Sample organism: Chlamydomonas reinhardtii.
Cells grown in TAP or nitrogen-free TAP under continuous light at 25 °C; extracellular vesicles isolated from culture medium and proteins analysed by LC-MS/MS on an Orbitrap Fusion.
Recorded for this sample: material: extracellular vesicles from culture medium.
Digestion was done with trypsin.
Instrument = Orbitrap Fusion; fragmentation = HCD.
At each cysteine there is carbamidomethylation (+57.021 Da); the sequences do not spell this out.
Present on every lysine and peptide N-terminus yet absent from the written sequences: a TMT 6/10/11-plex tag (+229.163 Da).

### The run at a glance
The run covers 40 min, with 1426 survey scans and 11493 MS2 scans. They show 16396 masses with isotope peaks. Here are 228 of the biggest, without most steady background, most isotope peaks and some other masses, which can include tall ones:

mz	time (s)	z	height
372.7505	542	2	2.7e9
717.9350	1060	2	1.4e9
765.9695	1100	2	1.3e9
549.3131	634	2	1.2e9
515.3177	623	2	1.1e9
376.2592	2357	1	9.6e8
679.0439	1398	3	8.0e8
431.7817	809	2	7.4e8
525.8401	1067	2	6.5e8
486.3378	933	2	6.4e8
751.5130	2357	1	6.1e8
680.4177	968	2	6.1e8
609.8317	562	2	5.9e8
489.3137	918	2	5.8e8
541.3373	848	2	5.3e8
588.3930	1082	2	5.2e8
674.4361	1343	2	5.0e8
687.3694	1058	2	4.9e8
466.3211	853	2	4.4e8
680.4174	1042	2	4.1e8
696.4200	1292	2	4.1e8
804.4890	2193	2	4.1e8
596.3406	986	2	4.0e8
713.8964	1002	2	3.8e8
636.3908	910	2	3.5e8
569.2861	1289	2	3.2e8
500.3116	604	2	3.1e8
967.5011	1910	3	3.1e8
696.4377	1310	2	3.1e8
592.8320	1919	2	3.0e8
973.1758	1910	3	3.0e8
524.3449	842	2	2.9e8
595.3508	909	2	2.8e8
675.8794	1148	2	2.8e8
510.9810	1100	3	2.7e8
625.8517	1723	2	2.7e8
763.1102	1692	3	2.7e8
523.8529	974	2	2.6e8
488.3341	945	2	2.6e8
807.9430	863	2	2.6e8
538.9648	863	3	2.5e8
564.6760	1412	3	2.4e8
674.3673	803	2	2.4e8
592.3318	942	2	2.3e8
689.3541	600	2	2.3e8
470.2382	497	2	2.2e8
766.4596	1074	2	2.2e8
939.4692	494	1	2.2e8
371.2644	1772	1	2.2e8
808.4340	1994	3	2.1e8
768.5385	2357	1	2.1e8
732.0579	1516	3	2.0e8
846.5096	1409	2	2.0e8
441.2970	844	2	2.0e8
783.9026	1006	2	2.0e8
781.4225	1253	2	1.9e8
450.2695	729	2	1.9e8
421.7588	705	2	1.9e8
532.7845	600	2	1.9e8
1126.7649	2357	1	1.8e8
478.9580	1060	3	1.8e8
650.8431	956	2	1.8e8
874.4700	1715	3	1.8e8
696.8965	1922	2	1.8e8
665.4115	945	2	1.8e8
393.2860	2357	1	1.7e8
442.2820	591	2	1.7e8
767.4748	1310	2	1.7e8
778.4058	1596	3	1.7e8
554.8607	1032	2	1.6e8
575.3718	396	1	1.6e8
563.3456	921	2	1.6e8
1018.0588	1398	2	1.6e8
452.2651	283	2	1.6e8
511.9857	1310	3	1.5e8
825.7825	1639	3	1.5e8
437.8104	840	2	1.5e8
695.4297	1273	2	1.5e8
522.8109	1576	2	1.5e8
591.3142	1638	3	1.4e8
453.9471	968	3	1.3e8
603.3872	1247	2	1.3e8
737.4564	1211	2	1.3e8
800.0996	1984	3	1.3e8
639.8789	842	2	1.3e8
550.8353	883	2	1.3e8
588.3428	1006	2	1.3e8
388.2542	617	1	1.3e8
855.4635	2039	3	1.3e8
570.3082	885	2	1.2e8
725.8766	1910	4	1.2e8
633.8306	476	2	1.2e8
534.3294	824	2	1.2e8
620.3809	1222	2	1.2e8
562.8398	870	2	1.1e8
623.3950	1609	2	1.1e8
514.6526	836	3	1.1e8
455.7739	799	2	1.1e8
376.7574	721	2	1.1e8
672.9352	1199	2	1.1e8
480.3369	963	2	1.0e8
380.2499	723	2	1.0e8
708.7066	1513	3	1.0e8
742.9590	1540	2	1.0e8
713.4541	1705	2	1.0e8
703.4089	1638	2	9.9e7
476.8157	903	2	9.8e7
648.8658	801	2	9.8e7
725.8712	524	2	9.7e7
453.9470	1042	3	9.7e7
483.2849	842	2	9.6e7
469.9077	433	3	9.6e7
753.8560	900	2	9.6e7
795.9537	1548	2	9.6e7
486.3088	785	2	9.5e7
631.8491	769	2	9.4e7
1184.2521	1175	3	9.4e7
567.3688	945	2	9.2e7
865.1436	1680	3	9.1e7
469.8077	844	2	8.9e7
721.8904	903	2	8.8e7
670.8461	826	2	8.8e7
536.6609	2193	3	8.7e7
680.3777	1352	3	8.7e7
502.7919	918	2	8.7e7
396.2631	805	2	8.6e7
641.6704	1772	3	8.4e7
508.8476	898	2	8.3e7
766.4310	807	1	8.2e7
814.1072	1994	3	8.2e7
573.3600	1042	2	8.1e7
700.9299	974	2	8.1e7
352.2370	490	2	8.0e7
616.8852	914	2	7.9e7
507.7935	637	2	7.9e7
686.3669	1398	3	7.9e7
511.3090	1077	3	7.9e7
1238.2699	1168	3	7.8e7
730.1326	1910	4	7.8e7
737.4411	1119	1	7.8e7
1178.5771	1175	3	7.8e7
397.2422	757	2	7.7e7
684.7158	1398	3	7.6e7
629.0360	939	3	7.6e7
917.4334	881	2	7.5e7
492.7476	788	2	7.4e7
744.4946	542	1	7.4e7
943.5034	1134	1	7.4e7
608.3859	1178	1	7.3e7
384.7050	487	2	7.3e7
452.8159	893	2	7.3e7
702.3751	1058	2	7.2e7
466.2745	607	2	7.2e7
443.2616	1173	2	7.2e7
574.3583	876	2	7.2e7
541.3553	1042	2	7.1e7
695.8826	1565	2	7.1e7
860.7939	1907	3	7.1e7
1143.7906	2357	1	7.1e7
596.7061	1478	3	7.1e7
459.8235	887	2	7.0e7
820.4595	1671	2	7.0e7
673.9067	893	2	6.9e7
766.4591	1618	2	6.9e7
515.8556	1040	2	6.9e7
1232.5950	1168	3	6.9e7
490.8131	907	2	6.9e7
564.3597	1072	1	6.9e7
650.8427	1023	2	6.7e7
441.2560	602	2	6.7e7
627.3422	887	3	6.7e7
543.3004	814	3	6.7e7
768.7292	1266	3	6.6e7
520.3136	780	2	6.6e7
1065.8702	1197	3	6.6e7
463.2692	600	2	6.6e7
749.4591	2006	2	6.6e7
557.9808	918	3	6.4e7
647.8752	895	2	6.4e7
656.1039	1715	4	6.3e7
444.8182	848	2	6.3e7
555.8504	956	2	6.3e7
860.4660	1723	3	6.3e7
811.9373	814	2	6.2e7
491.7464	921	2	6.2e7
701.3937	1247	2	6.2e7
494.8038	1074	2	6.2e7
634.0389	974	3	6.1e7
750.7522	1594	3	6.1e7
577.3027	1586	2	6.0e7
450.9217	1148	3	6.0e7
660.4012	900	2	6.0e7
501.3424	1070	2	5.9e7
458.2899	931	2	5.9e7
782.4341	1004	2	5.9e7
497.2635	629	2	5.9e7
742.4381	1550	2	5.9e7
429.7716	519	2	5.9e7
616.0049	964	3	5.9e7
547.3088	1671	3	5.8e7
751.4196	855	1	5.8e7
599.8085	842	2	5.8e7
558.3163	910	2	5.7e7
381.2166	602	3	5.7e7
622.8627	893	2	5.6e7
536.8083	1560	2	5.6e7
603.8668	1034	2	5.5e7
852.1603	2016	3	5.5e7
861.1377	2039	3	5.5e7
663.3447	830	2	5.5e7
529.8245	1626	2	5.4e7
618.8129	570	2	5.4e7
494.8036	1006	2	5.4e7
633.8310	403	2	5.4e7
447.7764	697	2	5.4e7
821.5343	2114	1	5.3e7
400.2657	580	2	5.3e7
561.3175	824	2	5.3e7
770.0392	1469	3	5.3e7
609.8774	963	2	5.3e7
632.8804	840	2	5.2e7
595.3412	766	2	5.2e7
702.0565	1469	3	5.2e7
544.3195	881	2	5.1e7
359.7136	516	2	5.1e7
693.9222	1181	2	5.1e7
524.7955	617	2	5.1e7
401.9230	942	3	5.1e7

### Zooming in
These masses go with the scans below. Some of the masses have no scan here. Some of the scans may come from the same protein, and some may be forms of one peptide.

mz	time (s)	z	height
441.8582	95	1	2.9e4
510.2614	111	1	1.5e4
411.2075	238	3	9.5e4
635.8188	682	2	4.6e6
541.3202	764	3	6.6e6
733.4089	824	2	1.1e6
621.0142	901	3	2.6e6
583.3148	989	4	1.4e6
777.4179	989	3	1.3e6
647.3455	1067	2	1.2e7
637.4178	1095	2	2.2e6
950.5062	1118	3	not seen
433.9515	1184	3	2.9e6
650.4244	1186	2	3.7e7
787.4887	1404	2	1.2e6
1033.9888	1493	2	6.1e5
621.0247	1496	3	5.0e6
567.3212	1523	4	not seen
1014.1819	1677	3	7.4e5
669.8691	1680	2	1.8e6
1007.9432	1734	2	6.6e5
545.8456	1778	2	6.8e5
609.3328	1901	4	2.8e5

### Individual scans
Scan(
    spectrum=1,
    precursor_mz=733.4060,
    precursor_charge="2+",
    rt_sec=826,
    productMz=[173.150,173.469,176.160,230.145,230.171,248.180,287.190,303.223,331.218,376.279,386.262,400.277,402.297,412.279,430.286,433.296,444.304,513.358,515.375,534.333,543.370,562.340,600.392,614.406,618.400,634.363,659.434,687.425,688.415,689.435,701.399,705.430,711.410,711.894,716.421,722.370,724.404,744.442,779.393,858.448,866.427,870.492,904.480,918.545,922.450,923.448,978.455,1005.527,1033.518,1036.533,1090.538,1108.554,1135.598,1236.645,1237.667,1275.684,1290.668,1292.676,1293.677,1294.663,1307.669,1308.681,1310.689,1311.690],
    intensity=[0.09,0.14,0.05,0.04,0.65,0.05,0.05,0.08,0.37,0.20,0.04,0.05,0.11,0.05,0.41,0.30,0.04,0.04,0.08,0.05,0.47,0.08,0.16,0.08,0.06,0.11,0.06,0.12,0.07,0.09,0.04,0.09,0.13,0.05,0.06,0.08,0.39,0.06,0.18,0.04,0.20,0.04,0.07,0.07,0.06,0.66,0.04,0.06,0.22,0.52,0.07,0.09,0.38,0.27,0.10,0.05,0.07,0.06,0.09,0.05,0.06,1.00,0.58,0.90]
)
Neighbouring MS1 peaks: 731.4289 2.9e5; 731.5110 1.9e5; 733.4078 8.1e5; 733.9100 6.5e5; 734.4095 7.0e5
Identified fragments: 230.171 = cleaved tag, 303.223 = a1+, 331.218 = b1+, 376.279 = y1+, 412.279 = b2-H2O+, 430.286 = b2+, 433.296 = y2+, 515.375 = a3+, 543.370 = b3+, 562.340 = y3+, 600.392 = b4+, 659.434 = a5+, 687.425 = b5+, 722.370 = y4+, 724.404 = parent-H2O++, 744.442 = b6+, 779.393 = y5+, 866.427 = y6+, 904.480 = b7+, 923.448 = y7+, 1005.527 = a8+, 1033.518 = b8+, 1036.533 = y8+, 1090.538 = b9+, 1135.598 = y9+
Best hit: TVLGSGCEGK
Posterior probability: 99%
Protein: Protein kinase domain-containing protein (CHLRE_17g707800v5, A0A2K3CPE6)

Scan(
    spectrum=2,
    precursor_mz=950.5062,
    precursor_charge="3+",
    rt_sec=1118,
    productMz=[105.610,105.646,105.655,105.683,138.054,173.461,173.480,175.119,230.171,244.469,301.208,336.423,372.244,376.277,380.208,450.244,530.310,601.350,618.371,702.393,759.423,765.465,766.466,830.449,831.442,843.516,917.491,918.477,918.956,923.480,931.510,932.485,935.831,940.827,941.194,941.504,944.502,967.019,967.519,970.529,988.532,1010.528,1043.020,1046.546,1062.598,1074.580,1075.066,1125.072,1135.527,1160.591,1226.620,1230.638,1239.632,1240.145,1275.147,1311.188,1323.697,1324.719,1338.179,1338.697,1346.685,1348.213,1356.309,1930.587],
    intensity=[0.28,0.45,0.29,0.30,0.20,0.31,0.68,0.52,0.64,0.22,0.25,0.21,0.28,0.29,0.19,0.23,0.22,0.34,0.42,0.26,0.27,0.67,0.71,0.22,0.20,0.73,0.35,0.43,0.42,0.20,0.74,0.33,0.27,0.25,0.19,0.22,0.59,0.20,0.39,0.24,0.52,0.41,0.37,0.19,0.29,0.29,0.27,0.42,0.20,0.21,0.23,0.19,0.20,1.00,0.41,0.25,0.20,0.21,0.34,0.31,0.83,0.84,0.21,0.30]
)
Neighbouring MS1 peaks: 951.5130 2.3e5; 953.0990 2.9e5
Identified fragments: 175.119 = y1+, 230.171 = cleaved tag, 301.208 = b1+, 372.244 = b2+, 530.310 = b4+, 601.350 = b5+, 618.371 = y12++, 702.393 = b6+, 759.423 = b7+, 765.465 = y7+, 830.449 = b8+, 917.491 = b9+, 931.510 = y18++, 944.502 = parent-H2O+++, 967.019 = y19++, 967.519 = y19++ 13C, 970.529 = b10-H2O+, 988.532 = b10+, 1010.528 = y20++, 1043.020 = b21++, 1062.598 = y10-NH3+, 1125.072 = y23++, 1160.591 = y24++, 1230.638 = y26-H2O++, 1239.632 = y26++, 1240.145 = b25++, 1275.147 = y27++, 1338.179 = b27++, 1338.697 = b14-H2O+
Best hit: AAGTATGASAPSPSEEGVGTRPPSLPVR
Posterior probability: 90%
Protein: ER membrane protein complex subunit 10 (CHLRE_14g618950v5, A0A2K3CXT6)

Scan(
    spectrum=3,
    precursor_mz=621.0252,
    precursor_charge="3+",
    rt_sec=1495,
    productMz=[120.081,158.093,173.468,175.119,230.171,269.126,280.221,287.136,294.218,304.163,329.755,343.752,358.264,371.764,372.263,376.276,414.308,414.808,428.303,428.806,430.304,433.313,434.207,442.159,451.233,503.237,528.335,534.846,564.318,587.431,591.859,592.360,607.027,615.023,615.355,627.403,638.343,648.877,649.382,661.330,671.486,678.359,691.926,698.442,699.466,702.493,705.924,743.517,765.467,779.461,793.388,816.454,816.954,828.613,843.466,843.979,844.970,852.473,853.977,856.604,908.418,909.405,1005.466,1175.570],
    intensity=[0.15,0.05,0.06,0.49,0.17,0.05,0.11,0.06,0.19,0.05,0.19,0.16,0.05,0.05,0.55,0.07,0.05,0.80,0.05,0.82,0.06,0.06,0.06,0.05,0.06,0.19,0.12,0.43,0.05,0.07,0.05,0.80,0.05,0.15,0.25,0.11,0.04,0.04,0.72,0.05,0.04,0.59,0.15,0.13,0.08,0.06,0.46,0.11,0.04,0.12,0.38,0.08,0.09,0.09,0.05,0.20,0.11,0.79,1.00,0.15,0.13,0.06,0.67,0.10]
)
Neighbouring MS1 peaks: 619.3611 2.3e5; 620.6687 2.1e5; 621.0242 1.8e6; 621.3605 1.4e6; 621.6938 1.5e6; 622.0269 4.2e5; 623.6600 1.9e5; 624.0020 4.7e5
Identified fragments: 120.081 = immonium F, 158.093 = y1-NH3+, 175.119 = y1+, 230.171 = cleaved tag, 287.136 = y2-NH3+, 294.218 = b1++, 304.163 = y2+, 343.752 = b2++, 372.263 = b3++, 428.806 = b4++, 434.207 = y3-NH3+, 442.159 = int. PDDN, 451.233 = y3+, 503.237 = y8++, 534.846 = b6++, 564.318 = y4+, 587.431 = b1+, 592.360 = b7++, 615.023 = parent-H2O+++, 615.355 = parent-NH3+++, 649.382 = b8++, 661.330 = y5-NH3+, 678.359 = y5+, 705.924 = b9++, 743.517 = b3+, 779.461 = b10++, 793.388 = y6+, 828.613 = a4+, 843.979 = b11++, 856.604 = b4+, 908.418 = y7+, 1005.466 = y8+, 1175.570 = y10+
Best hit: KVGLPDDNLFER
Posterior probability: 99%
Protein: Sulfatase N-terminal domain-containing protein (CHLRE_04g226050v5, A0A2K3DUM3)

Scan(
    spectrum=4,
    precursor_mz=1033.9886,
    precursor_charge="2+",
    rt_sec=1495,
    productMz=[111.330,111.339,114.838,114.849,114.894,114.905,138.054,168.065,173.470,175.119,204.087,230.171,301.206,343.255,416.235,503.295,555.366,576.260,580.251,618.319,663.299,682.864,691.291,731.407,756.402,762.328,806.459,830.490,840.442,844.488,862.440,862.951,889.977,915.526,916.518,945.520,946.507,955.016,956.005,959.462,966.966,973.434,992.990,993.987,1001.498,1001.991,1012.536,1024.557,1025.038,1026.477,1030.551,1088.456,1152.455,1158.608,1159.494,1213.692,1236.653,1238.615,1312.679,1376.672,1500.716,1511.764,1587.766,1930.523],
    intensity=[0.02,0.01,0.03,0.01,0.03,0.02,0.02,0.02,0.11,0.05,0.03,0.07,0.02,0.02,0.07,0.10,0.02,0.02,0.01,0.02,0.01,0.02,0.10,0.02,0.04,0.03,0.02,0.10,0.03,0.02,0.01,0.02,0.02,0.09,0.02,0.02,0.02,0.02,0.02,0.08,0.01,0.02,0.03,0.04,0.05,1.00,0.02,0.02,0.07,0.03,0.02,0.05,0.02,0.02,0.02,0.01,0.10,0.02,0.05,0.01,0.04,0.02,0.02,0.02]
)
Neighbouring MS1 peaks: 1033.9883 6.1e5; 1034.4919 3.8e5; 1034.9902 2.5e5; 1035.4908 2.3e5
Identified fragments: 175.119 = y1+, 230.171 = cleaved tag, 301.206 = b1+, 416.235 = b2+, 503.295 = y5+, 576.260 = b3+, 618.319 = y6+, 663.299 = a4+, 691.291 = b4+, 731.407 = y7+, 762.328 = b5+, 844.488 = y8+, 915.526 = y9+, 1001.991 = parent-CH4SO++, 1012.536 = y10-H2O+, 1030.551 = y10+, 1088.456 = b8-CH4SO+, 1152.455 = b8+, 1158.608 = y11+, 1159.494 = b9-CH4SO+, 1312.679 = y13-CH4SO+, 1376.672 = y13+
Best hit: ADCDAM[Oxidation]QDALLDITGGR
Posterior probability: 99%
Protein: Uncharacterized protein (CHLRE_12g550400v5, A8IYH1)

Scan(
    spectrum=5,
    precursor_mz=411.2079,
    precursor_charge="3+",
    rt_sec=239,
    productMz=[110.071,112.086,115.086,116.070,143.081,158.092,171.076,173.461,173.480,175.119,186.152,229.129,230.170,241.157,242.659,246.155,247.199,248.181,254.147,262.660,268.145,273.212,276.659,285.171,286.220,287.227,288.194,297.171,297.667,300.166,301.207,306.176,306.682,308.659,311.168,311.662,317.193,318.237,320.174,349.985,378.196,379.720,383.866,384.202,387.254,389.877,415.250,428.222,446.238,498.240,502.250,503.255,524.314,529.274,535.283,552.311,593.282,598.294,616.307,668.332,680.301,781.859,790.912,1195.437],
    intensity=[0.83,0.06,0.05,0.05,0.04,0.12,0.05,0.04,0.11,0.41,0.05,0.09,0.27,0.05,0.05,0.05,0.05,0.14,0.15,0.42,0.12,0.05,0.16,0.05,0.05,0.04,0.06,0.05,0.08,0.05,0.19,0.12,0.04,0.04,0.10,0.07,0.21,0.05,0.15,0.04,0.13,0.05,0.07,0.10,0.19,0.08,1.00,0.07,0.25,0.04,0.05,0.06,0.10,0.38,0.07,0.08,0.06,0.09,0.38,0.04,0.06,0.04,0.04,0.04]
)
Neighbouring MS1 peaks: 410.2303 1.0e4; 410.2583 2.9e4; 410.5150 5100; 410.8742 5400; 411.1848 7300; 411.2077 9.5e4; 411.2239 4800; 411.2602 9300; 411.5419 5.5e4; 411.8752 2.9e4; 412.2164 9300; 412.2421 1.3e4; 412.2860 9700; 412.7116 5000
Identified fragments: 110.071 = immonium H, 112.086 = immonium R-NH3, 115.086 = int. AA-CO, 143.081 = int. AA, 158.092 = y1-NH3+, 175.119 = y1+, 229.129 = y2-NH3+, 230.170 = cleaved tag, 246.155 = y2+, 268.145 = b3-NH3++, 273.212 = a1+, 276.659 = b3++, 300.166 = y3-NH3+, 301.207 = b1+, 311.168 = b4-H2O++, 311.662 = b4-NH3++, 317.193 = y3+, 320.174 = b4++, 387.254 = a2+, 389.877 = parent-CH4SO+++, 415.250 = b2+, 428.222 = y4-H2O+, 446.238 = y4+, 524.314 = a3+, 529.274 = y5-CH4SO+, 535.283 = b3-NH3+, 552.311 = b3+, 616.307 = parent++, 680.301 = y6+
Best hit: ANHSM[Oxidation]EAAR
Posterior probability: 98%
Protein: Intraflagellar transport protein 121 (CHLRE_11g475000v5, A8JFR3)

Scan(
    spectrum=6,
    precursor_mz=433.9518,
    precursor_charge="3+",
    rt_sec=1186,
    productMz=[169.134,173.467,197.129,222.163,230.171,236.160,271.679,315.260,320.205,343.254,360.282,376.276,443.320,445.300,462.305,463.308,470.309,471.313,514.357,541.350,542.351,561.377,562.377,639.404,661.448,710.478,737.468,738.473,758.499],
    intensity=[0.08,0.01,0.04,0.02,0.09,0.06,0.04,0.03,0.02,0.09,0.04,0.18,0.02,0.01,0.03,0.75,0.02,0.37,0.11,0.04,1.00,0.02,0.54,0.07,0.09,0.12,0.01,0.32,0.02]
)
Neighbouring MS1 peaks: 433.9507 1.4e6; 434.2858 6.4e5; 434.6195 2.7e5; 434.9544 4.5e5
Identified fragments: 169.134 = int. PV-CO, 197.129 = int. PV, 230.171 = cleaved tag, 315.260 = a1+, 343.254 = b1+, 376.276 = y1+, 443.320 = a2+, 445.300 = y2-H2O+, 463.308 = y2+, 471.313 = b2+, 514.357 = a3+, 542.351 = b3+, 562.377 = y3+, 639.404 = b4+, 661.448 = y4+, 710.478 = a5+, 738.473 = b5+, 758.499 = y5+
Best hit: IQAPVVSK
Posterior probability: 99%
Protein: Uncharacterized protein (CHLRE_11g467594v5, A8JA61)

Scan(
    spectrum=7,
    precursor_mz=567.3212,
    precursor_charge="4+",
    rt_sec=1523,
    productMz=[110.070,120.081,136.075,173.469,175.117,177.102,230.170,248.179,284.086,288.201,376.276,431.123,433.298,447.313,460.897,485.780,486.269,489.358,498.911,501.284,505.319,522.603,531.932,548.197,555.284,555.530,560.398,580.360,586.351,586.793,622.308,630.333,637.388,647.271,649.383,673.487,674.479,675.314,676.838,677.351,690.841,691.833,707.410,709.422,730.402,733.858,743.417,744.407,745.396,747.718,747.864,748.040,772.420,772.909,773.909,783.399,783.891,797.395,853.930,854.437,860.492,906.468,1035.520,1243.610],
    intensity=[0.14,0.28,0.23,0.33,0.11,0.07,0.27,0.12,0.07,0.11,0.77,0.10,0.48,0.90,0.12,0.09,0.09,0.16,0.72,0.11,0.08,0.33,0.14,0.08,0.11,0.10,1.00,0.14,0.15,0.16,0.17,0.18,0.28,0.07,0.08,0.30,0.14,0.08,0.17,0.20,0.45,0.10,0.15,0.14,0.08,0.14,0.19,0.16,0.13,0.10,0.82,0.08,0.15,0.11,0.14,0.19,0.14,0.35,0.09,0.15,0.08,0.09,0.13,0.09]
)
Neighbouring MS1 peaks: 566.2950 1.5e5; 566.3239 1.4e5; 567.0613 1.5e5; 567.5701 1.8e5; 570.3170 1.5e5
Identified fragments: 110.070 = immonium H, 136.075 = immonium Y, 230.170 = cleaved tag, 376.276 = y1+, 447.313 = y2+, 460.897 = b10+++, 498.911 = b11+++, 501.284 = b3+, 531.932 = b12+++, 560.398 = y3+, 586.793 = b8++, 622.308 = b9++, 630.333 = b4+, 673.487 = y4+, 690.841 = b10++, 743.417 = b5+, 747.864 = b11++, 797.395 = b12++, 853.930 = b13++, 854.437 = b13++ 13C, 906.468 = b6+, 1035.520 = b7+, 1243.610 = b9+
Best hit: VGDELYEHAHNVILAK
Posterior probability: 99%
Protein: DNA-directed RNA polymerase subunit (CHLRE_12g529600v5, A0A2K3D4R2)

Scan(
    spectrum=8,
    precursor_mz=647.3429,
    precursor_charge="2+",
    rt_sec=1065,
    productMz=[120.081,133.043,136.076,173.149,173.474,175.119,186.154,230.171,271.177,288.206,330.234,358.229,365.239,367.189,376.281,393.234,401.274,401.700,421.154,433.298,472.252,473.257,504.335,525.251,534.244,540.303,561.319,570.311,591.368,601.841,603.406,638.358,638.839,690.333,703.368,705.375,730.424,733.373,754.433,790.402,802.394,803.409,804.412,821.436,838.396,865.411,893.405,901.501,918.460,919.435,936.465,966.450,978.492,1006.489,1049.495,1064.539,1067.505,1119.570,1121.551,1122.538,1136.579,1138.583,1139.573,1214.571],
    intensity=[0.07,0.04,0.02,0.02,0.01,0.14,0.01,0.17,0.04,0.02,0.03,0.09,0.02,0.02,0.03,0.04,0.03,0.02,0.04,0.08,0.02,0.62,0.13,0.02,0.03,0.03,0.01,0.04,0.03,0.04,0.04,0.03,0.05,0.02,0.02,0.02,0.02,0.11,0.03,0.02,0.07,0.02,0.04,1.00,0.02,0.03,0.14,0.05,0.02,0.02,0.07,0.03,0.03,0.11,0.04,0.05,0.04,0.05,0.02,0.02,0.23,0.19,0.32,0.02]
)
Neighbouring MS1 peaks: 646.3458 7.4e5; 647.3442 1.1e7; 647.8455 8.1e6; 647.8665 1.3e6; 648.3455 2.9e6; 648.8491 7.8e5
Identified fragments: 133.043 = immonium C(cam), 136.076 = immonium Y, 175.119 = y1+, 230.171 = cleaved tag, 271.177 = y2-NH3+, 288.206 = y2+, 330.234 = a1+, 358.229 = b1+, 421.154 = int. PYC, 473.257 = b2+, 534.244 = int. PYCI, 561.319 = y4+, 570.311 = b3+, 638.839 = parent-NH3++, 705.375 = a4+, 733.373 = b4+, 804.412 = y6-NH3+, 821.436 = y6+, 865.411 = a5+, 893.405 = b5+, 918.460 = y7-H2O+, 919.435 = y7-NH3+, 936.465 = y7+, 978.492 = a6+, 1006.489 = b6+, 1119.570 = b7+
Best hit: QDPYCIIR
Posterior probability: 99%
Protein: Uncharacterized protein (CHLRE_11g467594v5, A8JA61)

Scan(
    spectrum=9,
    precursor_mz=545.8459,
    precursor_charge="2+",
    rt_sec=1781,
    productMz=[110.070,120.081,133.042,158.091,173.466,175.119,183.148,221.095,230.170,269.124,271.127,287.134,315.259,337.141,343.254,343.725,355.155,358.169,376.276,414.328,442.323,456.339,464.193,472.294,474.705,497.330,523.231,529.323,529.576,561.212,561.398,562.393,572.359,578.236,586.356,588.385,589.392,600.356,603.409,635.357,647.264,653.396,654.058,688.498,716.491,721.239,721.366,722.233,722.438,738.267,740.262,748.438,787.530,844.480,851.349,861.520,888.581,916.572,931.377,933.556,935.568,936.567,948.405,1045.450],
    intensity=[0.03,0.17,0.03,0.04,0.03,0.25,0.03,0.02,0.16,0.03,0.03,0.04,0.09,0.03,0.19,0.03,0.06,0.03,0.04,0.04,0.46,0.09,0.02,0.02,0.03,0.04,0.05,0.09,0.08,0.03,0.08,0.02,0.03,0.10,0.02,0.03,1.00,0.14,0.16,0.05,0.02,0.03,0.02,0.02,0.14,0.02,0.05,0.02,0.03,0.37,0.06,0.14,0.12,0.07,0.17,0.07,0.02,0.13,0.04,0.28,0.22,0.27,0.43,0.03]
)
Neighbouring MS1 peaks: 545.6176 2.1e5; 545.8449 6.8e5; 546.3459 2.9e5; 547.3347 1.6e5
Identified fragments: 120.081 = immonium F, 158.091 = y1-NH3+, 175.119 = y1+, 230.170 = cleaved tag, 287.134 = y2-NH3+, 315.259 = a1+, 343.254 = b1+, 358.169 = y3-NH3+, 456.339 = b2+, 603.409 = b3+, 635.357 = y5+, 688.498 = a4+, 716.491 = b4+, 748.438 = y6+, 787.530 = b5+, 888.581 = a6+, 916.572 = b6+
Best hit: LLFIAER
Posterior probability: 98%
Protein: PCI domain-containing protein (CHLRE_05g234300v5, A0A2K3DRR8)

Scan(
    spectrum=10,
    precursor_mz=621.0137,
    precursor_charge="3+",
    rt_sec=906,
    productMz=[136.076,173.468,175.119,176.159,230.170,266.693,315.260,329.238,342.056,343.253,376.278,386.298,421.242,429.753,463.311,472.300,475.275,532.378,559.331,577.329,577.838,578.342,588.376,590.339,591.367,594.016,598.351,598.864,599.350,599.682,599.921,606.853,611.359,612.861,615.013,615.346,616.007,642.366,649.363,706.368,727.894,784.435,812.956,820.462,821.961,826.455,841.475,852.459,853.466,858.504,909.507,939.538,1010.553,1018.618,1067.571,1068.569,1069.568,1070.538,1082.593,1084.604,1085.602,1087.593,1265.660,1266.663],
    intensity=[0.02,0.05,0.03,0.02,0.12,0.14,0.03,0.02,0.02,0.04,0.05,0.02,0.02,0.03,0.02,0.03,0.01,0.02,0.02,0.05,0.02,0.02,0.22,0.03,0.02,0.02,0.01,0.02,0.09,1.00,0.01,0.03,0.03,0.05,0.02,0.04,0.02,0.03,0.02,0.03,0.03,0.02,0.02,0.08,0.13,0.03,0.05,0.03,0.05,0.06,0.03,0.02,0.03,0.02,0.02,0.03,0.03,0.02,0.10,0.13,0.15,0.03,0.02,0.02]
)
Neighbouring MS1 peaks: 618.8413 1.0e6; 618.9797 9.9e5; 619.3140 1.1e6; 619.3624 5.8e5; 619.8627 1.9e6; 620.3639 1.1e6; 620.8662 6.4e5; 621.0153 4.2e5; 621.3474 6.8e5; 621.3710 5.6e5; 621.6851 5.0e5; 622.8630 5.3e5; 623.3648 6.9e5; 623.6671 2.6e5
Identified fragments: 175.119 = y1+, 230.170 = cleaved tag, 266.693 = y2++, 315.260 = a1+, 343.253 = b1+, 421.242 = y5-NH3++, 429.753 = y5++, 472.300 = b2+, 532.378 = y2+, 559.331 = b3+, 578.342 = y8++, 599.682 = parent-CH4SO+++, 615.013 = parent-H2O+++, 615.346 = parent-NH3+++, 642.366 = b4-CH4SO+, 706.368 = b4+, 826.455 = b6-CH4SO+, 841.475 = y5-NH3+, 858.504 = y5+, 939.538 = b7-CH4SO+, 1082.593 = b8-H2O+, 1265.660 = b10-CH4SO+, 1266.663 = b10-CH4SO+ 13C
Best hit: LESM[Oxidation]PSIPNDKR
Posterior probability: 80%
Protein: Intraflagellar transport protein 121 (CHLRE_11g475000v5, A8JFR3), if the peptide is right

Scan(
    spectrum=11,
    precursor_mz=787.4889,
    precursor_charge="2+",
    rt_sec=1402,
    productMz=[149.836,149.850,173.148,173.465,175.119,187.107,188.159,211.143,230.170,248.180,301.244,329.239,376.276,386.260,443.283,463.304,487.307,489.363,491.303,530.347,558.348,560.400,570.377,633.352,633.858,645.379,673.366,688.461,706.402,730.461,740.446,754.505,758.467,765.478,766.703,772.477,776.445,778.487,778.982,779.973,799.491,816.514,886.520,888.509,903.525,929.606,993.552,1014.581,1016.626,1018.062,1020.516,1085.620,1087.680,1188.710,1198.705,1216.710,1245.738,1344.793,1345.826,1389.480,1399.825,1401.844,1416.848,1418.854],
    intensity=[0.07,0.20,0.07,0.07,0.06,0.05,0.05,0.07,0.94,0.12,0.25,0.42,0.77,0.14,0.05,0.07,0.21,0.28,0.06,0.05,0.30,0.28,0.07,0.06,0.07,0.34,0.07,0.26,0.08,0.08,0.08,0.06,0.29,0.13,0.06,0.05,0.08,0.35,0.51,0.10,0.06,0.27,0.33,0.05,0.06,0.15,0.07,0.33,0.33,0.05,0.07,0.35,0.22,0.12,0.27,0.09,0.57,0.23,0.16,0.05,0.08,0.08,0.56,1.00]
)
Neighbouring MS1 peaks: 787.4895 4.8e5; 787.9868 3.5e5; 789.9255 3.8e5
Identified fragments: 230.170 = cleaved tag, 301.244 = a1+, 329.239 = b1+, 376.276 = y1+, 386.260 = b2+, 487.307 = b3+, 489.363 = y2+, 558.348 = b4+, 560.400 = y3+, 645.379 = b5+, 688.461 = y4+, 740.446 = b6-H2O+, 758.467 = b6+, 778.487 = parent-H2O++, 778.982 = parent-NH3++, 799.491 = y5-NH3+, 816.514 = y5+, 886.520 = b7+, 929.606 = y6+, 1014.581 = b8+, 1016.626 = y7+, 1085.620 = b9+, 1087.680 = y8+, 1188.710 = y9+, 1198.705 = b10+, 1245.738 = y10+
Best hit: VGTASLQQALK
Posterior probability: 99%
Protein: Uncharacterized protein (CHLRE_16g666500v5, A0A2K3CTW3)

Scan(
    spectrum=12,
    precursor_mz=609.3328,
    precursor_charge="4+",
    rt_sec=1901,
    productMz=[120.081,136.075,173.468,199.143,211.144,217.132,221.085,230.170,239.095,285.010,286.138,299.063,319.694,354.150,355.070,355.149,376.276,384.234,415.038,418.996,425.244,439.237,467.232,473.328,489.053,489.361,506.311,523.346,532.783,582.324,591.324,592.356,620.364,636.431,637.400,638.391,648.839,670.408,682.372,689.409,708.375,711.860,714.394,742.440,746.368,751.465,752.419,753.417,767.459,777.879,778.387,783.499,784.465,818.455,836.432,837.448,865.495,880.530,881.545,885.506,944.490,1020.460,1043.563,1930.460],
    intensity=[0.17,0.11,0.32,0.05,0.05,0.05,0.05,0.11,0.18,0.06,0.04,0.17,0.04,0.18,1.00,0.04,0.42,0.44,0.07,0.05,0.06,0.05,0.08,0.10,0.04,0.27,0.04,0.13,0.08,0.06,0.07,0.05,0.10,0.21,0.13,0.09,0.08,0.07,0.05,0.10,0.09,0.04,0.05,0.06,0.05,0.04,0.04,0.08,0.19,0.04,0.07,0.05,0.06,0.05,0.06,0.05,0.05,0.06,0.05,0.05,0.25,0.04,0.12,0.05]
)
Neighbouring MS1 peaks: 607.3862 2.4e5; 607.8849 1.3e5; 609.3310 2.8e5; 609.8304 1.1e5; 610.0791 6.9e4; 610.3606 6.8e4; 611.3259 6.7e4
Identified fragments: 120.081 = immonium F, 230.170 = cleaved tag, 319.694 = b4++, 376.276 = y1+, 489.361 = y2+, 532.783 = b8-H2O++, 582.324 = b9-H2O++, 591.324 = b9++, 620.364 = b4-H2O+, 636.431 = y3+, 638.391 = b4+, 648.839 = b10++, 711.860 = b12-H2O++, 751.465 = b5+, 777.879 = b13++, 778.387 = b13++ 13C, 783.499 = y4+
Best hit: AHSLIEDSVDSGNPFFLK
Posterior probability: 99%
Protein: Sulfatase N-terminal domain-containing protein (CHLRE_04g226050v5, A0A2K3DUM3)

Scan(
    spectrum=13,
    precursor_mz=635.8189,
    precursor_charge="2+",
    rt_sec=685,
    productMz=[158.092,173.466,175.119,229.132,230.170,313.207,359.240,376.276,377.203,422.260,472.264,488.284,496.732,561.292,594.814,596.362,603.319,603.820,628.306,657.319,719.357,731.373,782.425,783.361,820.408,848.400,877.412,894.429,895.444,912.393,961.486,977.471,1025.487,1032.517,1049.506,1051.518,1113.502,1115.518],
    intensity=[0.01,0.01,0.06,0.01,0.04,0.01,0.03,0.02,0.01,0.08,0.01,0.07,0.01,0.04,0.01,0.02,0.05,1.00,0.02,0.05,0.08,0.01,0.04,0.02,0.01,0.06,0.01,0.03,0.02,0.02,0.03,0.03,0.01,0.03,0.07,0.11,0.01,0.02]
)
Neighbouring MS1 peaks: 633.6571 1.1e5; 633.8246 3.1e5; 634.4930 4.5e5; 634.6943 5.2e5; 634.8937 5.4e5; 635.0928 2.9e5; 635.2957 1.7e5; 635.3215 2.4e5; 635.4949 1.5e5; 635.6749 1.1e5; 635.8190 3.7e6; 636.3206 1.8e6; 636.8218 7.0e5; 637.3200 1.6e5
Identified fragments: 158.092 = y1-NH3+, 175.119 = y1+, 229.132 = y2-NH3+, 230.170 = cleaved tag, 359.240 = y3+, 377.203 = b1+, 488.284 = y4+, 603.319 = y5+, 603.820 = parent-CH4SO++, 719.357 = b4-CH4SO+, 731.373 = y6+, 783.361 = b4+, 848.400 = b5-CH4SO+, 877.412 = y7-NH3+, 894.429 = y7+, 912.393 = b5+, 961.486 = b6-CH4SO+, 1025.487 = b6+, 1032.517 = b7-CH4SO+
Best hit: M[Oxidation]YQDELAR
Posterior probability: 99%
Protein: TRAF3-interacting protein 1 (CHLRE_11g467739v5, A8JBY2)

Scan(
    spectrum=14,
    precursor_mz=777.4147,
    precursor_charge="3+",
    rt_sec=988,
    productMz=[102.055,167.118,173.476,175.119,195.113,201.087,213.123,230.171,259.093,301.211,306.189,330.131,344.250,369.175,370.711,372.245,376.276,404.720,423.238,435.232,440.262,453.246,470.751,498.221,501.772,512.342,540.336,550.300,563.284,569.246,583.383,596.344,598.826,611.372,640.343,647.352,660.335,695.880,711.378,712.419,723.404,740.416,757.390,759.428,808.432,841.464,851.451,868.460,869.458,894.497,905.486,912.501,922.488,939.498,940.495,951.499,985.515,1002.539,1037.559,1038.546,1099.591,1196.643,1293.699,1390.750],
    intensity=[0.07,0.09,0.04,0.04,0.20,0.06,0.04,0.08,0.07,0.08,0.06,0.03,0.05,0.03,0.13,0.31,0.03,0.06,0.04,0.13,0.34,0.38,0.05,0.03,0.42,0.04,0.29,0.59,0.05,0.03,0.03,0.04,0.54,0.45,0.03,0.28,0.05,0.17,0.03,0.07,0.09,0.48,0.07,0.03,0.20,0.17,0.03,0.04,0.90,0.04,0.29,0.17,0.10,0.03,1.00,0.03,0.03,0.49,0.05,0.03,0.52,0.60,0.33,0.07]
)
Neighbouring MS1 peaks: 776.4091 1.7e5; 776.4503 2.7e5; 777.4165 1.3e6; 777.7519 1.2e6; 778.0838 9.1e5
Identified fragments: 102.055 = immonium E, 167.118 = int. PP-CO, 175.119 = y1+, 195.113 = int. PP, 201.087 = int. AE, 230.171 = cleaved tag, 259.093 = int. EE, 301.211 = b1+, 330.131 = int. AEE, 344.250 = a2+, 369.175 = int. PAAE, 372.245 = b2+, 404.720 = y8++, 423.238 = y4-NH3+, 440.262 = y4+, 453.246 = y9++, 498.221 = int. PAAEE, 501.772 = y10++, 512.342 = a4+, 540.336 = b4+, 550.300 = y11++, 563.284 = int. PPPAAE, 598.826 = y12++, 611.372 = b5+, 640.343 = y6+, 647.352 = y13++, 695.880 = y14++, 711.378 = y7+, 712.419 = a6+, 740.416 = b6+, 808.432 = y8+, 841.464 = a7+, 851.451 = b7-H2O+, 869.458 = b7+, 905.486 = y9+, 912.501 = a8+, 922.488 = b8-H2O+, 940.495 = b8+, 985.515 = y10-NH3+, 1002.539 = y10+, 1099.591 = y11+, 1196.643 = y12+, 1293.699 = y13+, 1390.750 = y14+
Best hit: AAPAAEEAPPPPPPPAAEPPAR
Posterior probability: 99%
Protein: TRAF3-interacting protein 1 (CHLRE_11g467739v5, A8JBY2)

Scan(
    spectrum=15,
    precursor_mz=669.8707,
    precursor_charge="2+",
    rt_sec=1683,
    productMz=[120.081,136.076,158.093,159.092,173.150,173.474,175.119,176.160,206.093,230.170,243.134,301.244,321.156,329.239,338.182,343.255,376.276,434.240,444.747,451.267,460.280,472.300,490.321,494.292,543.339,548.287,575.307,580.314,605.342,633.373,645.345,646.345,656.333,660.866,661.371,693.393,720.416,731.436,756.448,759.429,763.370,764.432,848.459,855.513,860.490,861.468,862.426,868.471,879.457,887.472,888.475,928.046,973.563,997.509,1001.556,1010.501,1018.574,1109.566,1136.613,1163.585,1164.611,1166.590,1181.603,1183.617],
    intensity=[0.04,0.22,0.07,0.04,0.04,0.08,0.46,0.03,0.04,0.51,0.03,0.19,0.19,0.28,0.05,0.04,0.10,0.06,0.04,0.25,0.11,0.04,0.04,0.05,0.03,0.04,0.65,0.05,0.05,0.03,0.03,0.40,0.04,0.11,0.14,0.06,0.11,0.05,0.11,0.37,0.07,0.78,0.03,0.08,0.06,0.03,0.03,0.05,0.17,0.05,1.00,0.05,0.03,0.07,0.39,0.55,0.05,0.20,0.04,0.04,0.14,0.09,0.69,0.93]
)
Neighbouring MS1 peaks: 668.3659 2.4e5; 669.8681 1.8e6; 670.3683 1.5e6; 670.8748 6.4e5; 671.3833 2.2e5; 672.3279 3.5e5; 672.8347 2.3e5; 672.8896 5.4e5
Identified fragments: 136.076 = immonium Y, 158.093 = y1-NH3+, 175.119 = y1+, 230.170 = cleaved tag, 243.134 = int. IE, 301.244 = a1+, 321.156 = y2-NH3+, 329.239 = b1+, 338.182 = y2+, 434.240 = y3-NH3+, 451.267 = y3+, 460.280 = b2+, 575.307 = b3+, 580.314 = y4+, 646.345 = b4+, 660.866 = parent-H2O++, 661.371 = parent-H2O++ 13C, 693.393 = y5+, 731.436 = a5+, 759.429 = b5+, 764.432 = y6+, 862.426 = y7-NH3+, 879.457 = y7+, 888.475 = b6+, 973.563 = a7+, 1001.556 = b7+, 1010.501 = y8+, 1164.611 = b8+
Best hit: VMDAIELYR
Posterior probability: 99%
Protein: Intraflagellar transport protein 121 (CHLRE_11g475000v5, A8JFR3)

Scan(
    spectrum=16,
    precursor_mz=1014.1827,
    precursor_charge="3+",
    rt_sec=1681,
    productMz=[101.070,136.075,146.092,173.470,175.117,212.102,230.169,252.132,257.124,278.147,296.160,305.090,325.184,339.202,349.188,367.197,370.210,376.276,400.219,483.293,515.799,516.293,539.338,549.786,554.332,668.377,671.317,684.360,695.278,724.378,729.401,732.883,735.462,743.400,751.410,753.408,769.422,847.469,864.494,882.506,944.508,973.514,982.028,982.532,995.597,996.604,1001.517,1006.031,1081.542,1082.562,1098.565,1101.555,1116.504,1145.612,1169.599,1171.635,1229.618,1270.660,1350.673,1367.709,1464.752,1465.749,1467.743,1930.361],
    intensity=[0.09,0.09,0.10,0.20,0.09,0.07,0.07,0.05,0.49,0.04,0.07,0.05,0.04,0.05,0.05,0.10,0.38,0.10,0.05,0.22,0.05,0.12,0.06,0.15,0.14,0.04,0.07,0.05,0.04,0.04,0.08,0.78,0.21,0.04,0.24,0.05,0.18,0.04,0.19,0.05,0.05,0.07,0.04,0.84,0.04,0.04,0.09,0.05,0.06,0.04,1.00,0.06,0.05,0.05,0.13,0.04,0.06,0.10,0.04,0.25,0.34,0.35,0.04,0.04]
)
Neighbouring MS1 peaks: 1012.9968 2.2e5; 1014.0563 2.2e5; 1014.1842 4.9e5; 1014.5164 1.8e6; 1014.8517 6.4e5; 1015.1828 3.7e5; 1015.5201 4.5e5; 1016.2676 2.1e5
Identified fragments: none made
Best hit: no confident match

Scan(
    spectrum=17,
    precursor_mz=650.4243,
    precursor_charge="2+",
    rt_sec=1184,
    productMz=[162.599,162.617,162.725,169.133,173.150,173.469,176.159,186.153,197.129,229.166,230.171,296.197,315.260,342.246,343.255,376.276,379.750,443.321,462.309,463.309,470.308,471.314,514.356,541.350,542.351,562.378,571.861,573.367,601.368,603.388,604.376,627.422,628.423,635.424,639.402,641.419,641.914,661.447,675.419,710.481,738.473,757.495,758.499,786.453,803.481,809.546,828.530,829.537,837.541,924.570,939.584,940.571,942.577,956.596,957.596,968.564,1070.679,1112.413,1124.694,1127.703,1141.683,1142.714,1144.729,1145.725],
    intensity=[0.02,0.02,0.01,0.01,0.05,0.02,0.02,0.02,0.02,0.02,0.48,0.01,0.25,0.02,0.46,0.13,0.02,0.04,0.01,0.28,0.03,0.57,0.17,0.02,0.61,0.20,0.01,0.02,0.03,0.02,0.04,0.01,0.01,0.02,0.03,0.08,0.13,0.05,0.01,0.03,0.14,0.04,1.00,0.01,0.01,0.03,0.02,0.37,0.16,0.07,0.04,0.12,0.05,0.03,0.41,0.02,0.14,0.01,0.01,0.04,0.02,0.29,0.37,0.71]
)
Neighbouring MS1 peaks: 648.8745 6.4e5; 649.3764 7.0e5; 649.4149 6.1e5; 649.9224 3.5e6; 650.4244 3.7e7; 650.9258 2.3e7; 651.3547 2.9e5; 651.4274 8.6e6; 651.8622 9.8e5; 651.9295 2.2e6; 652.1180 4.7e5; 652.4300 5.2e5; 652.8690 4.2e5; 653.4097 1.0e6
Same neutral mass as scan 6, in a different charge state and at about the same time. Shared peaks include that scan's b3+, b4+, b5+, y1+, y2+, y3+, y4+ and y5+.
Identified fragments: 169.133 = int. PV-CO, 197.129 = int. PV, 230.171 = cleaved tag, 296.197 = int. PVV, 315.260 = a1+, 343.255 = b1+, 376.276 = y1+, 379.750 = y5++, 443.321 = a2+, 463.309 = y2+, 471.314 = b2+, 514.356 = a3+, 542.351 = b3+, 562.378 = y3+, 639.402 = b4+, 641.419 = parent-H2O++, 641.914 = parent-NH3++, 661.447 = y4+, 710.481 = a5+, 738.473 = b5+, 758.499 = y5+, 809.546 = a6+, 829.537 = y6+, 837.541 = b6+, 924.570 = b7+, 939.584 = y7-H2O+, 940.571 = y7-NH3+, 957.596 = y7+
Best hit: IQAPVVSK
Posterior probability: 99%
Protein: Uncharacterized protein (CHLRE_11g467594v5, A8JA61)

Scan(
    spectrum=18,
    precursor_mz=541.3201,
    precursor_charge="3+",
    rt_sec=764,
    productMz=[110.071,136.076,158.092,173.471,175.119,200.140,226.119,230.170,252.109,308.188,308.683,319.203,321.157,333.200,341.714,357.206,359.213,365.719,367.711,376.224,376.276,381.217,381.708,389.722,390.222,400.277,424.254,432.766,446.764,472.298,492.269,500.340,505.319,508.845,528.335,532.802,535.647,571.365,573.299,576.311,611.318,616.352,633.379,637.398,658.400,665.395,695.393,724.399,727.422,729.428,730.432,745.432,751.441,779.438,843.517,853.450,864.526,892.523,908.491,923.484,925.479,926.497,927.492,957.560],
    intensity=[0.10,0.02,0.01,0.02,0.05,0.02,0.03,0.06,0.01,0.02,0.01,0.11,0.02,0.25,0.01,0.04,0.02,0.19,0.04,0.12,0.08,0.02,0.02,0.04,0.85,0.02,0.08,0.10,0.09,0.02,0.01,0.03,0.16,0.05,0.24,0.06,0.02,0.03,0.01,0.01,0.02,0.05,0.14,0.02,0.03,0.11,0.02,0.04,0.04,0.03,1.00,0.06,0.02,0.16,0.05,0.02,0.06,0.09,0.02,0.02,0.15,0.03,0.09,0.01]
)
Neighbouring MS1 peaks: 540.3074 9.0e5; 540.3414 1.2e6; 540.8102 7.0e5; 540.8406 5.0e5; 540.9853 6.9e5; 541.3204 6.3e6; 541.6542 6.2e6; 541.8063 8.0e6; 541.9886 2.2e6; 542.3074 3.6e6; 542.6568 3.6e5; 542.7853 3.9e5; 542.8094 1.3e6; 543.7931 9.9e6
Identified fragments: 110.071 = immonium H, 226.119 = int. PQ, 230.170 = cleaved tag, 252.109 = int. HN, 308.188 = y3-H2O++, 308.683 = y3-NH3++, 333.200 = b4++, 357.206 = y4-NH3++, 365.719 = y4++, 376.276 = y1+, 381.217 = b5-H2O++, 381.708 = b5-NH3++, 390.222 = b5++, 400.277 = b2+, 446.764 = b6++, 500.340 = a3+, 505.319 = y2+, 528.335 = b3+, 535.647 = parent-NH3+++, 616.352 = y3-NH3+, 633.379 = y3+, 637.398 = a4+, 665.395 = b4+, 730.432 = y4+, 751.441 = a5+, 779.438 = b5+, 843.517 = y5+, 864.526 = a6+, 892.523 = b6+, 957.560 = y6+
Best hit: LGQHNIPQEK
Posterior probability: 99%
Protein: Sulfatase N-terminal domain-containing protein (CHLRE_04g226050v5, A0A2K3DUM3)

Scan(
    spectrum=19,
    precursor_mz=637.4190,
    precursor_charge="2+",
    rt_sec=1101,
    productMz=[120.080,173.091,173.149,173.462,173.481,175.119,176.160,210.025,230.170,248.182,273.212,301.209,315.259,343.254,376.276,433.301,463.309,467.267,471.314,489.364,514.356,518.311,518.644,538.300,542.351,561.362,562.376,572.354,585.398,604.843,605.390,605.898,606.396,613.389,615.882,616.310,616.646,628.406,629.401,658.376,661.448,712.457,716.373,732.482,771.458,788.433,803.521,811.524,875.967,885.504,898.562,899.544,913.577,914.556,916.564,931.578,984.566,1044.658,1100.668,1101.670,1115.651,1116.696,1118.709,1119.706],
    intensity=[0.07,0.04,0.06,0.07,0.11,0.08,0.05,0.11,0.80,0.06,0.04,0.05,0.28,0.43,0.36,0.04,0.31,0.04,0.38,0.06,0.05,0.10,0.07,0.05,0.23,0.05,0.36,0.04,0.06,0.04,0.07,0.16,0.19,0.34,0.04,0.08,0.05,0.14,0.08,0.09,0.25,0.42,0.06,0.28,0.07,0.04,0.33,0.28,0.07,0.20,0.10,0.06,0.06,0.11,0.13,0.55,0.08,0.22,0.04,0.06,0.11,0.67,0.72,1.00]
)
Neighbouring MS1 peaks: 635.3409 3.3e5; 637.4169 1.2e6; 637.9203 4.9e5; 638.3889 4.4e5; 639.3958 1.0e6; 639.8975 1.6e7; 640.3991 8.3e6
Identified fragments: 230.170 = cleaved tag, 315.259 = a1+, 343.254 = b1+, 376.276 = y1+, 463.309 = y2+, 471.314 = b2+, 514.356 = a3+, 542.351 = b3+, 562.376 = y3+, 613.389 = b4+, 628.406 = parent-H2O++, 661.448 = y4+, 712.457 = b5+, 732.482 = y5+, 803.521 = y6+, 811.524 = b6+, 898.562 = b7+, 913.577 = y7-H2O+, 914.556 = y7-NH3+, 931.578 = y7+
Best hit: IQAAVVSK
Posterior probability: 98%
Protein: a variant or close relative of Uncharacterized protein (CHLRE_11g467594v5, A8JA61)

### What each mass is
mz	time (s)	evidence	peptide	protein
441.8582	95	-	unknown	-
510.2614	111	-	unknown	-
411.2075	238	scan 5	ANHSM[Oxidation]EAAR	Intraflagellar transport protein 121 (A8JFR3)
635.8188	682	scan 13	M[Oxidation]YQDELAR	TRAF3-interacting protein 1 (A8JBY2)
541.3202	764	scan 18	LGQHNIPQEK	Sulfatase N-terminal domain-containing protein (A0A2K3DUM3)
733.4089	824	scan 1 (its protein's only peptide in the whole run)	TVLGSGCEGK	Protein kinase domain-containing protein (A0A2K3CPE6) (rests on one peptide)
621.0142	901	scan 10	LESM[Oxidation]PSIPNDKR (uncertain)	Intraflagellar transport protein 121 (A8JFR3), if the peptide is right
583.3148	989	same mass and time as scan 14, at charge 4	AAPAAEEAPPPPPPPAAEPPAR	TRAF3-interacting protein 1 (A8JBY2)
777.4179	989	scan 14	AAPAAEEAPPPPPPPAAEPPAR	TRAF3-interacting protein 1 (A8JBY2)
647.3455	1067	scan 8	QDPYCIIR	Uncharacterized protein (A8JA61)
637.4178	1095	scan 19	IQAAVVSK	a variant or close relative of Uncharacterized protein (A8JA61)
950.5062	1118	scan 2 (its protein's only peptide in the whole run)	AAGTATGASAPSPSEEGVGTRPPSLPVR	ER membrane protein complex subunit 10 (A0A2K3CXT6) (rests on one peptide)
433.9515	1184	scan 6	IQAPVVSK	Uncharacterized protein (A8JA61)
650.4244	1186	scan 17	IQAPVVSK	Uncharacterized protein (A8JA61)
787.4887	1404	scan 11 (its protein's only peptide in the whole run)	VGTASLQQALK	Uncharacterized protein (A0A2K3CTW3) (rests on one peptide)
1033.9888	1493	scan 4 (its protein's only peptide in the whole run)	ADCDAM[Oxidation]QDALLDITGGR	Uncharacterized protein (A8IYH1) (rests on one peptide)
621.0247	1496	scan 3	KVGLPDDNLFER	Sulfatase N-terminal domain-containing protein (A0A2K3DUM3)
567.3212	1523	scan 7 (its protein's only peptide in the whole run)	VGDELYEHAHNVILAK	DNA-directed RNA polymerase subunit (A0A2K3D4R2) (rests on one peptide)
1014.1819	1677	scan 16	unknown	-
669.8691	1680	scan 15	VMDAIELYR	Intraflagellar transport protein 121 (A8JFR3)
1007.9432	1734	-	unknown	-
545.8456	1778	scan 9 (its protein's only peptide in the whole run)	LLFIAER	PCI domain-containing protein (A0A2K3DRR8) (rests on one peptide)
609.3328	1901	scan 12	AHSLIEDSVDSGNPFFLK	Sulfatase N-terminal domain-containing protein (A0A2K3DUM3)

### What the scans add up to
- Scans 3, 12 and 18: 3 peptides of Sulfatase N-terminal domain-containing protein (CHLRE_04g226050v5, A0A2K3DUM3). These scans cover residues 152-181 and 286-295 of its 734 residues.
- Scans 5 and 15: 2 peptides of Intraflagellar transport protein 121 (CHLRE_11g475000v5, A8JFR3). These scans cover residues 919-927 and 929-937 of its 1224 residues. Scan 10 may belong here too.
- Scans 6, 8, 17 and 19: 3 peptides of Uncharacterized protein (CHLRE_11g467594v5, A8JA61) or of its close relatives.
- Scans 13 and 14: 2 peptides of TRAF3-interacting protein 1 (CHLRE_11g467739v5, A8JBY2). These scans cover residues 219-240 and 449-456 of its 510 residues.